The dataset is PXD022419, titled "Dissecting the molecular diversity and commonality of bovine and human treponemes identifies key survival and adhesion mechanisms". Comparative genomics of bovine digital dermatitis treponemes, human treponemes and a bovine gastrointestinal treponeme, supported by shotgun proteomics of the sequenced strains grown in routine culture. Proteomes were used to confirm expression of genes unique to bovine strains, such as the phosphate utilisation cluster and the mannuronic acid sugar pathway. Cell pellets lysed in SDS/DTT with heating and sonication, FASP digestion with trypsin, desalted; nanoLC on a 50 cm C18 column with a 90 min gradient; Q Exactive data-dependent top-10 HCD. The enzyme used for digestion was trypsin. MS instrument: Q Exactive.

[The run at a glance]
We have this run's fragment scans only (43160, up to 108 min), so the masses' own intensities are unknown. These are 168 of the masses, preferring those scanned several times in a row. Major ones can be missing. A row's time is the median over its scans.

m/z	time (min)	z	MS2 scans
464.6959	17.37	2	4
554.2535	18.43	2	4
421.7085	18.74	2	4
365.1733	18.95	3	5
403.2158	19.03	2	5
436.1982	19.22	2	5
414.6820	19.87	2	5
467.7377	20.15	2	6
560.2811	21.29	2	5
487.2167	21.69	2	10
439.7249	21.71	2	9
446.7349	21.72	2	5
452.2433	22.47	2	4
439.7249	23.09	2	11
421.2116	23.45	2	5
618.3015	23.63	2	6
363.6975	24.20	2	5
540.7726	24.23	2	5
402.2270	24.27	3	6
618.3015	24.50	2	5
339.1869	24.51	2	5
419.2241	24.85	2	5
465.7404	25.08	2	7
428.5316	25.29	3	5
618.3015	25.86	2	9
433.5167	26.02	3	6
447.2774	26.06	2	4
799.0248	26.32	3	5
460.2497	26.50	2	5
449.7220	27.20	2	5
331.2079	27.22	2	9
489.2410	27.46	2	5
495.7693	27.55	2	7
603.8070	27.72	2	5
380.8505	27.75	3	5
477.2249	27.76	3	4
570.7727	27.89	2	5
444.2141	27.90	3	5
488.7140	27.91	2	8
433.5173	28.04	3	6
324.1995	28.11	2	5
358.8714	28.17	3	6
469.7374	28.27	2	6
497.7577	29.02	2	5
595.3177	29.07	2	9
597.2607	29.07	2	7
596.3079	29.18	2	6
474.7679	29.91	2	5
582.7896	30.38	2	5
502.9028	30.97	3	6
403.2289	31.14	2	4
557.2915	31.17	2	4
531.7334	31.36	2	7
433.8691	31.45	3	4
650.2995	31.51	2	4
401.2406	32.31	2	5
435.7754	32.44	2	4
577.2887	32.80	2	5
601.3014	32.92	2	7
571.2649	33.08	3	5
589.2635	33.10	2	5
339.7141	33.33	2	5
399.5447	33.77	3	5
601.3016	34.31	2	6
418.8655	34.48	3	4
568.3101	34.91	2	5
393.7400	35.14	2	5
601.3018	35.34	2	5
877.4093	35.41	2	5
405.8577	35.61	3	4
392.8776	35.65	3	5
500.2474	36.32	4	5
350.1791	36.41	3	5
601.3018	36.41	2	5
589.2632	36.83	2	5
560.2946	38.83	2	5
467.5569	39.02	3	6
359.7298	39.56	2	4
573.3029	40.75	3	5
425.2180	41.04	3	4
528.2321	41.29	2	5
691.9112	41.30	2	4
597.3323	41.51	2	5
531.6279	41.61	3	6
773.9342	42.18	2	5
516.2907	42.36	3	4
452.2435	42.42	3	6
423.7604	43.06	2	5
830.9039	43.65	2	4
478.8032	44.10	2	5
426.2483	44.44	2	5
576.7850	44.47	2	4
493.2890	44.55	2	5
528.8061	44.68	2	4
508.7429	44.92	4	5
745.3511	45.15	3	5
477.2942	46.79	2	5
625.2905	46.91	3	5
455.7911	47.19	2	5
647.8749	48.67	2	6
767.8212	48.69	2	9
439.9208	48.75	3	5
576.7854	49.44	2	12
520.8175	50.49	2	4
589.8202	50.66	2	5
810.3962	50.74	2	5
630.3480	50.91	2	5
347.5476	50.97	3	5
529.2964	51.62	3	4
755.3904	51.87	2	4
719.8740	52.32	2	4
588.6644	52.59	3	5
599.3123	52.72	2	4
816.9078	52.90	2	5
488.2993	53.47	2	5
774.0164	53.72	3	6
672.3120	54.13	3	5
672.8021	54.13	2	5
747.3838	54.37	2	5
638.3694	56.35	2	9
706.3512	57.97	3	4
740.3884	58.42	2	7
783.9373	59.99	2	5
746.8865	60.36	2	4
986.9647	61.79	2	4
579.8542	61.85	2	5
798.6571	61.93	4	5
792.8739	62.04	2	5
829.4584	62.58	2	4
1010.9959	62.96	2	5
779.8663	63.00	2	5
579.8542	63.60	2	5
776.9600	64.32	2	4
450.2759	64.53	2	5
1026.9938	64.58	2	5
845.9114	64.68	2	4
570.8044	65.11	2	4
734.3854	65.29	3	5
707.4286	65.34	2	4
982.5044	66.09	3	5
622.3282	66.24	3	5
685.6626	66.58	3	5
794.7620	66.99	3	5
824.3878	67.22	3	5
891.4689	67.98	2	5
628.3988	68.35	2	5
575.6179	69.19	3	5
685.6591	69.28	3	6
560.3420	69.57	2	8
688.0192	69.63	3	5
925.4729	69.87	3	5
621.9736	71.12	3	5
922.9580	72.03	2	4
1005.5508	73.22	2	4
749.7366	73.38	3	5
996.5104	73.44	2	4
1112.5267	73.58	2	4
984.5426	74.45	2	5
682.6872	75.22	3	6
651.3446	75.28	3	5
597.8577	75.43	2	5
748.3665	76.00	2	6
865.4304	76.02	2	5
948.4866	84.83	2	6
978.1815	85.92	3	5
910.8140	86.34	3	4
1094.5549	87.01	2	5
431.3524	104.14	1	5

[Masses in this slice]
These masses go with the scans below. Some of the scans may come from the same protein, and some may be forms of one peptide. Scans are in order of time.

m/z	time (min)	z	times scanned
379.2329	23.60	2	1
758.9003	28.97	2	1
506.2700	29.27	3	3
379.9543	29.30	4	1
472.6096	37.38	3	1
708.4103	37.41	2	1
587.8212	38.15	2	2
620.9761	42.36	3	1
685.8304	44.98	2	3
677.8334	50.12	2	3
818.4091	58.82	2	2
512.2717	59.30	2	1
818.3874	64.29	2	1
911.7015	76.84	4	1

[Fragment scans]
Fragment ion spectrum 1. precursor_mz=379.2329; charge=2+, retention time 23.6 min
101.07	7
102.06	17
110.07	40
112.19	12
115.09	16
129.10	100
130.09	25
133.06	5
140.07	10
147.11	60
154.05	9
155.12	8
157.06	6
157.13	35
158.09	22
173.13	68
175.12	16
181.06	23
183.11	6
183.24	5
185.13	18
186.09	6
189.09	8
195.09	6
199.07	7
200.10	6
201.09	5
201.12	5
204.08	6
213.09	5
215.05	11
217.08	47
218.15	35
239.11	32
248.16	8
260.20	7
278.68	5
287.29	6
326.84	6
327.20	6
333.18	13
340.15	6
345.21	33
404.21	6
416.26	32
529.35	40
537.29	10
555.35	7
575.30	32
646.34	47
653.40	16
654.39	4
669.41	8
Proposed peptides:
1) KKPADAK (60%)
Interpreted peaks: y1 (147.11), y2 (218.15), y3 (333.18), y4 (404.21), y1-H2O (129.10), y1-NH3 (130.09), y2-NH3 (201.12)

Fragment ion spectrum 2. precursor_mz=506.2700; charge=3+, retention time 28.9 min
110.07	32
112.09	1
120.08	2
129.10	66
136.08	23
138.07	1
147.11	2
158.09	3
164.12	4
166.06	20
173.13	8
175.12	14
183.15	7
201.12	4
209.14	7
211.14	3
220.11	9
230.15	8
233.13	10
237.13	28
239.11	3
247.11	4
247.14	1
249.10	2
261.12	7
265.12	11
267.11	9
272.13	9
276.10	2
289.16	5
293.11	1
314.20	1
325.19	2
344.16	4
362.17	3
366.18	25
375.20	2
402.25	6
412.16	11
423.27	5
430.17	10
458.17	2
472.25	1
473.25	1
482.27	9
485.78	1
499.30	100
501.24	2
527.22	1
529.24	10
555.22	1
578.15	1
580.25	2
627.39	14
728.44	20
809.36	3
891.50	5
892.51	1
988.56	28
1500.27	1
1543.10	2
Proposed peptides:
1) VHEYPYTKPINR (99%)
Interpreted peaks: y1 (175.12), y2 (289.16), y3 (402.25), y4 (499.30), y5 (627.39), y5(2+) (314.20), y6 (728.44), y8 (988.56), y11(3+) (473.25), b2 (237.13), b3 (366.18), b4 (529.24), y1-NH3 (158.09), y2-NH3 (272.13), y4-NH3 (482.27), y8-H2O(2+) (485.78), b8-NH3(2+) (501.24), a2 (209.14), internal PI-CO (183.15), internal PI (211.14), internal TK (230.15), internal YP-CO (233.13), internal HE-CO (239.11), internal YT-H2O (247.11), internal HE-H2O (249.10), internal YP (261.12), internal YT (265.12), internal HE (267.11), internal EY (293.11), internal PIN (325.19), internal PYT-H2O (344.16), internal PYT (362.17), internal HEY-H2O (412.16), internal HEY (430.17), immonium H (110.07), immonium R-NH3 (112.09), immonium Y (136.08)

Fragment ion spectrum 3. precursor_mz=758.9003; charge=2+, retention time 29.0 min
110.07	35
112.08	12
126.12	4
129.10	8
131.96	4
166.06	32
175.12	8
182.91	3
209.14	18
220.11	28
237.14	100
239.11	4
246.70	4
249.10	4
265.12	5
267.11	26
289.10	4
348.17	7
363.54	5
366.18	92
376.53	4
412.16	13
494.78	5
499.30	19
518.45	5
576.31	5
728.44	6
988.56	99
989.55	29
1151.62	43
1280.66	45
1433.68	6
Same neutral mass as scan 2, in a different charge state and at about the same time. The peaks in common include that scan's b2, b3, y1, y4, y6 and y8.
Proposed peptides:
1) VHEYPYTKPINR (99%)
Interpreted peaks: y1 (175.12), y4 (499.30), y6 (728.44), y8 (988.56), y8(2+) (494.78), y9 (1151.62), y9(2+) (576.31), y10 (1280.66), b2 (237.14), b3 (366.18), b3-H2O (348.17), a2 (209.14), internal HE-CO (239.11), internal HE-H2O (249.10), internal YT (265.12), internal HE (267.11), immonium H (110.07)

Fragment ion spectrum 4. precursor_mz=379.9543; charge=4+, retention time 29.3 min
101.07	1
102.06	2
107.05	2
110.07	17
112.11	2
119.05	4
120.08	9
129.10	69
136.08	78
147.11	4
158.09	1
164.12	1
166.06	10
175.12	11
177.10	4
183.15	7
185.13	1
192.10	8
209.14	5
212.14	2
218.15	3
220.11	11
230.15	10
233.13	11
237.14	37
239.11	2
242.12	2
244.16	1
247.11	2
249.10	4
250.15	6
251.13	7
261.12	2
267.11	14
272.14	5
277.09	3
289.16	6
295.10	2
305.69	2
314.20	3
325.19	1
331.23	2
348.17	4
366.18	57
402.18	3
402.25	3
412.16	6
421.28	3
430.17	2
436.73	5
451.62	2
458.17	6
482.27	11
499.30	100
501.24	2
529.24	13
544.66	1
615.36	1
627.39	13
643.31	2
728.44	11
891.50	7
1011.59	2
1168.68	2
The same neutral mass as scan 2, in a different charge state and at about the same time. The peaks in common include that scan's b4, y1, y2, y3, y4, y5, y5(2+) and y6.
Proposed peptides:
1) VHEYPYTKPINR (99%)
Interpreted peaks: y1 (175.12), y2 (289.16), y3 (402.25), y4 (499.30), y4(2+) (250.15), y5 (627.39), y5(2+) (314.20), y6 (728.44), y7 (891.50), b2 (237.14), b3 (366.18), b4 (529.24), y1-NH3 (158.09), y2-NH3 (272.14), y4-NH3 (482.27), y5-NH3(2+) (305.69), b3-H2O (348.17), b8-NH3(2+) (501.24), a2 (209.14), internal TK-H2O (212.14), internal TK (230.15), internal YP-CO (233.13), internal HE-CO (239.11), internal HE-H2O (249.10), internal YP (261.12), internal HE (267.11), internal PIN (325.19), immonium E (102.06), immonium H (110.07), immonium Y (136.08)

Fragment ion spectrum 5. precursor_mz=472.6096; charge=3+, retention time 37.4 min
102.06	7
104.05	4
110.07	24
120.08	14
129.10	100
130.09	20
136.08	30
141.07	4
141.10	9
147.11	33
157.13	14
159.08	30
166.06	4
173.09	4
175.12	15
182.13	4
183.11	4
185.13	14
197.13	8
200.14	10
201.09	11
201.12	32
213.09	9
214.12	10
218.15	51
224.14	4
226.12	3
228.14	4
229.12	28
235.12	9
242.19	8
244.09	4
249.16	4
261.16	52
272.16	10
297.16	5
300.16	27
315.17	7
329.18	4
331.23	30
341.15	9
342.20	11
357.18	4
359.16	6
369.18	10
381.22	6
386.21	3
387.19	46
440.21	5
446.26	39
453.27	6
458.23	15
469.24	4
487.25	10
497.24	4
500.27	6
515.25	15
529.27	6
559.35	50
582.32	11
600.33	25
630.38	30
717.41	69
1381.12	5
Proposed peptides:
1) IKAETGVSALDIAK (99%)
Interpreted peaks: y1 (147.11), y2 (218.15), y3 (331.23), y4 (446.26), y5 (559.35), y6 (630.38), y7 (717.41), b2 (242.19), b5(2+) (272.16), b6 (600.33), y1-H2O (129.10), y1-NH3 (130.09), y2-H2O (200.14), y2-NH3 (201.12), b6-H2O (582.32), internal ALD (300.16), internal GVSA (315.17), internal KAE (329.18), internal LDI (342.20), internal AETG (359.16), internal ETGV (387.19), immonium E (102.06)

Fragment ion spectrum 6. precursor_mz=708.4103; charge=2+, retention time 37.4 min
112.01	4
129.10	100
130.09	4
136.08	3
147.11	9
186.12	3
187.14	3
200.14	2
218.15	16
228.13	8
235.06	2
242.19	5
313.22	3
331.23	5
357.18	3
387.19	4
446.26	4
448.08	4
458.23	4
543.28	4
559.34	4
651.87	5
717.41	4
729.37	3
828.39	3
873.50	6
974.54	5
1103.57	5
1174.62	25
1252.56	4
The same neutral mass as scan 5, at another charge and at about the same time. Recurring here: scan 5's b2, y1, y2, y3, y4, y5 and y7.
Proposed peptides:
1) IKAETGVSALDIAK (99%)
Interpreted peaks: y1 (147.11), y2 (218.15), y3 (331.23), y4 (446.26), y5 (559.34), y7 (717.41), y9 (873.50), y10 (974.54), y11 (1103.57), y12 (1174.62), y13(2+) (651.87), b2 (242.19), b3 (313.22), y1-H2O (129.10), y1-NH3 (130.09), y2-H2O (200.14), internal ETGV (387.19)

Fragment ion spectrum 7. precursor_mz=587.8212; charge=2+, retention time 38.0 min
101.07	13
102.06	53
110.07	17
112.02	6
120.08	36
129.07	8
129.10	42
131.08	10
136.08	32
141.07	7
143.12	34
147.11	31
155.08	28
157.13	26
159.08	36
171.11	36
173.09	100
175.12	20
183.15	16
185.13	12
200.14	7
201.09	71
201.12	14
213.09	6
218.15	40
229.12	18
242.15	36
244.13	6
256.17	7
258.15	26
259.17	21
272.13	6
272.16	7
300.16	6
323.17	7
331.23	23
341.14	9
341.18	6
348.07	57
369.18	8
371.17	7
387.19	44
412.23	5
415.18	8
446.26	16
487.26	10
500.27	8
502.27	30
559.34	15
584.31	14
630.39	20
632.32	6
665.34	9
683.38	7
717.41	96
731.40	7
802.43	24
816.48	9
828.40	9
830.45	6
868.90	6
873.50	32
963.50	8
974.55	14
Against scan 6, the neutral mass is about 241.18 Da lighter. The peaks in common include scan 6's y1, y2, y3, y4, y5, y7, y9 and y10.
Proposed peptides:
1) AETGVSALDIAK (99%)
Interpreted peaks: y1 (147.11), y2 (218.15), y3 (331.23), y4 (446.26), y5 (559.34), y6 (630.39), y7 (717.41), y8 (816.48), y9 (873.50), y10 (974.55), b2 (201.09), y1-H2O (129.10), y2-H2O (200.14), y2-NH3 (201.12), b4-H2O (341.14), a2 (173.09), internal GVS (244.13), internal TGV (258.15), internal SAL (272.16), internal ALD (300.16), internal ETGV (387.19), immonium E (102.06)

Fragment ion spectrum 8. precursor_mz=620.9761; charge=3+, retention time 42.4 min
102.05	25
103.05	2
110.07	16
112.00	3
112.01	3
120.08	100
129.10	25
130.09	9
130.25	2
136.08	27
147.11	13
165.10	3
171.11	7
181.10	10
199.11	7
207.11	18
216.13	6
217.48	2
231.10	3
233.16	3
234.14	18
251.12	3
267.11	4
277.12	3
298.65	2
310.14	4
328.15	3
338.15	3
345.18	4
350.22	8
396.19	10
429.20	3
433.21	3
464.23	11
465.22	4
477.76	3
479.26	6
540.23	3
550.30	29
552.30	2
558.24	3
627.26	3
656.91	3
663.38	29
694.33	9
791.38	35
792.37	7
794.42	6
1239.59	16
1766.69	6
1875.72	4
Proposed peptides:
1) IVHEALMFEPTETESK (99%)
Interpreted peaks: y1 (147.11), y2 (234.14), y4 (464.23), y6 (694.33), y7 (791.38), y7(2+) (396.19), b3 (350.22), b4 (479.26), b5 (550.30), b6 (663.38), b7 (794.42), y1-H2O (129.10), y1-NH3 (130.09), y2-H2O (216.13), y3-H2O (345.18), internal PT-CO (171.11), internal PT-H2O (181.10), internal PT (199.11), internal TE (231.10), internal HE (267.11), internal FE (277.12), internal EPT-H2O (310.14), internal EPT (328.15), internal HEA (338.15), internal PTET (429.20), internal PTETE (558.24), immonium E (102.05), immonium H (110.07), immonium F (120.08)

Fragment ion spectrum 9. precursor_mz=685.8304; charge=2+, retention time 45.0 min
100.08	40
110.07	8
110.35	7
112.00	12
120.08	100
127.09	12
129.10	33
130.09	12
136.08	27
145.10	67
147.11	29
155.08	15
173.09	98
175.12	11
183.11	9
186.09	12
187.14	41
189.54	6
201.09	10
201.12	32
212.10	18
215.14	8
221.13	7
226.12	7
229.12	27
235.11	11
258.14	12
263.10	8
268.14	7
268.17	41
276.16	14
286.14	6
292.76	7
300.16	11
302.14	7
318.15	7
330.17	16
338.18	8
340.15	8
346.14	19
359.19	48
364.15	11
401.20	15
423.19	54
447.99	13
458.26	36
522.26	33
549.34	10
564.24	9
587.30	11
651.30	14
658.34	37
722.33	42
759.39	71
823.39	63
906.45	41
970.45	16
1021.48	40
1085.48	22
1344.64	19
Proposed peptides:
1) ATLDFTAEVM[Oxidation]EK (99%)
Interpreted peaks: y1 (147.11), y2 (276.16), y3 (423.19), y4 (522.26), y5 (651.30), y6 (722.33), y7 (823.39), y8 (970.45), y9 (1085.48), b2 (173.09), b4 (401.20), y1-H2O (129.10), y1-NH3 (130.09), y2-H2O (258.14), y3-CH4SO (359.19), y4-CH4SO (458.26), y5-CH4SO (587.30), y6-CH4SO (658.34), y7-CH4SO (759.39), y8-CH4SO (906.45), y9-CH4SO (1021.48), b2-H2O (155.08), b3-H2O (268.17), a2 (145.10), internal TL-CO (187.14), internal AE (201.09), internal LD-CO (201.12), internal TL (215.14), internal LD (229.12), internal DF-CO (235.11), internal DF (263.10), internal AEV (300.16), internal TLD (330.17), internal DFT-H2O (346.14), internal DFT (364.15), immonium F (120.08)

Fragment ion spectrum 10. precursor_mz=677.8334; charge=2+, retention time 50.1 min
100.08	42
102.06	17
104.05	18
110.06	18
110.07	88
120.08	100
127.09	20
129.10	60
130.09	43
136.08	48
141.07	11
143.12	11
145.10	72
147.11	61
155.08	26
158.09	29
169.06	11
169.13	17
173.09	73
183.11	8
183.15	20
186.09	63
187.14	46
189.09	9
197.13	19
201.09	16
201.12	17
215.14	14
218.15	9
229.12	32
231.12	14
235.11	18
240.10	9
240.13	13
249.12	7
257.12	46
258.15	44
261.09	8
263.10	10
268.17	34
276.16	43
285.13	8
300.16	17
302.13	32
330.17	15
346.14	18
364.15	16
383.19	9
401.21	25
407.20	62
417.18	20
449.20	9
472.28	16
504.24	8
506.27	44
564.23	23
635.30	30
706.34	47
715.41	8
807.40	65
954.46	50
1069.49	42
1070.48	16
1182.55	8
Relative to scan 9, the neutral mass is about 15.99 Da lighter. Shared peaks include that scan's b2, b4, y1 and y2. Moved by the same mass: scan 9's y3 to 407.20, y4 to 506.27, y5 to 635.30, y6 to 706.34, y7 to 807.40.
Proposed peptides:
1) ATLDFTAEVMEK (99%)
Interpreted peaks: y1 (147.11), y2 (276.16), y3 (407.20), y4 (506.27), y5 (635.30), y6 (706.34), y7 (807.40), y8 (954.46), y9 (1069.49), b2 (173.09), b4 (401.21), y1-H2O (129.10), y1-NH3 (130.09), y2-H2O (258.15), b2-H2O (155.08), b3-H2O (268.17), b4-H2O (383.19), a2 (145.10), internal TL-CO (187.14), internal TL-H2O (197.13), internal AE (201.09), internal LD-CO (201.12), internal TL (215.14), internal LD (229.12), internal VM (231.12), internal DF-CO (235.11), internal FT (249.12), internal ME (261.09), internal DF (263.10), internal AEV (300.16), internal TAE (302.13), internal TLD (330.17), internal DFT-H2O (346.14), internal DFT (364.15), immonium E (102.06), immonium M (104.05), immonium F (120.08)

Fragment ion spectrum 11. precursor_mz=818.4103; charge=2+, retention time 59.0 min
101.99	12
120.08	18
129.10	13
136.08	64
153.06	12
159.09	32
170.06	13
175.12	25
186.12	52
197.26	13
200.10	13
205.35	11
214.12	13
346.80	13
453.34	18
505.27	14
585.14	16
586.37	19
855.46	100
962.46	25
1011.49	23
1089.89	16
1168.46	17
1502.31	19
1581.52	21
Proposed peptides: unknown

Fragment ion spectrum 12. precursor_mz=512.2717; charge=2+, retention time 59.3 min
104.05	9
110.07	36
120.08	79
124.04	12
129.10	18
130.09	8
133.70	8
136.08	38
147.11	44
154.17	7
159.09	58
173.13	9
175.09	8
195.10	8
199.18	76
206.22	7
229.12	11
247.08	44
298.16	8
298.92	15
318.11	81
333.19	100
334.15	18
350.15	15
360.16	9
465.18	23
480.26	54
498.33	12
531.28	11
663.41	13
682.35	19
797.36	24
Proposed peptides:
1) ILDMAFWK (90%)
Interpreted peaks: y1 (147.11), y2 (333.19), y3 (480.26), y6 (797.36), y1-H2O (129.10), y1-NH3 (130.09), a2 (199.18), internal LD (229.12), internal DM (247.08), internal DMA (318.11), internal MAF (350.15), internal LDM (360.16), internal DMAF (465.18), immonium M (104.05), immonium F (120.08), immonium W (159.09)

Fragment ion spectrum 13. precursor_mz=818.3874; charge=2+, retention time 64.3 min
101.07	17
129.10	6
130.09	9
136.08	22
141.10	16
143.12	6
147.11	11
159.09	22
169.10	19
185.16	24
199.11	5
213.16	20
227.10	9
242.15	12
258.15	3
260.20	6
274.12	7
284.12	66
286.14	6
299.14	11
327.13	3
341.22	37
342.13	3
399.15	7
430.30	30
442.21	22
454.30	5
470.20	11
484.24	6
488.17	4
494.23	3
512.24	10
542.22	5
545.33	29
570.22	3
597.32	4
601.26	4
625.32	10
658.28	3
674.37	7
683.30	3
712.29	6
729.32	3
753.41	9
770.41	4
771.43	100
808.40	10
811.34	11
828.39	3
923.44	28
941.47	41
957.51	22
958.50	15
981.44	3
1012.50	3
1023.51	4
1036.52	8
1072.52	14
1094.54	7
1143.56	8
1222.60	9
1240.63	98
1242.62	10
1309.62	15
Proposed peptides:
1) YYSWIDC[Carbamidomethyl]NLVFR (90%)
Interpreted peaks: y6 (808.40), y7 (923.44), y8 (1036.52), y9 (1222.60), y10 (1309.62), b2 (327.13), a2 (299.14), immonium Y (136.08), immonium W (159.09)

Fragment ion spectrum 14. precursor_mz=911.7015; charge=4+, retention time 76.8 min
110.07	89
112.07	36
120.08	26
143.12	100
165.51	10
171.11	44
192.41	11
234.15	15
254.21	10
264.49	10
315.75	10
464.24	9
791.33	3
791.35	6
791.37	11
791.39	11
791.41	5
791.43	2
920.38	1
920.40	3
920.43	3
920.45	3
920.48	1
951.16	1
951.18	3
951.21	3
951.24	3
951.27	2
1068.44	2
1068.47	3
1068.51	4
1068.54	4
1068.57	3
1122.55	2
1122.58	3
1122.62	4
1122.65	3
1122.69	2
Proposed peptides:
1) GLIDDGIHPPTMYFPLIVHEALM[Oxidation]FEPTETESK (40%)
2) GLIDDGIHPPTM[Oxidation]YFPLIVHEALMFEPTETESK (20%)
Interpreted peaks (top candidate): y2 (234.15), y4 (464.24), y7 (791.37), y8 (920.43), b2 (171.11), a2 (143.12), immonium H (110.07), immonium F (120.08)

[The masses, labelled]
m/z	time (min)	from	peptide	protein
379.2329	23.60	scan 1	KKPADAK (uncertain)	rplA, if the peptide is right
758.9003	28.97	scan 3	VHEYPYTKPINR	gcvP2
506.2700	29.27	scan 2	VHEYPYTKPINR	gcvP2
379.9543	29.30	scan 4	VHEYPYTKPINR	gcvP2
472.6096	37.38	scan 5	IKAETGVSALDIAK	gcvP2
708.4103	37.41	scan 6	IKAETGVSALDIAK	gcvP2
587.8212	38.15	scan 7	AETGVSALDIAK	gcvP2
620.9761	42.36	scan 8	IVHEALMFEPTETESK	gcvP2
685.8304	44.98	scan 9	ATLDFTAEVM[Oxidation]EK	gcvP2
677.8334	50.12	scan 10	ATLDFTAEVMEK	gcvP2
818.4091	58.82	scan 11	not assigned	-
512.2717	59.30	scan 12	ILDMAFWK	Uncharacterized protein (S5ZMR9)
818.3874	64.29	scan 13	YYSWIDC[Carbamidomethyl]NLVFR	Uncharacterized protein (S5ZMR9)
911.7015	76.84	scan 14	GLIDDGIHPPTMYFPLIVHEALM[Oxidation]FEPTETESK (only a guess)	gcvP2, if the peptide is right

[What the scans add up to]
- Scans 2, 3, 4, 5, 6, 7, 8, 9 and 10: 5 peptides of Probable glycine dehydrogenase (decarboxylating) subunit 2 (gcvP2, S6A4C1, Treponema pedis). These scans cover residues 382-395, 412-439 and 451-462 of its 483 residues. Scan 14 may belong here too.
- Scans 12 and 13: 2 peptides of Uncharacterized protein (TPE_0233, S5ZMR9, Treponema pedis). These scans cover residues 23-34 and 196-203 of its 208 residues.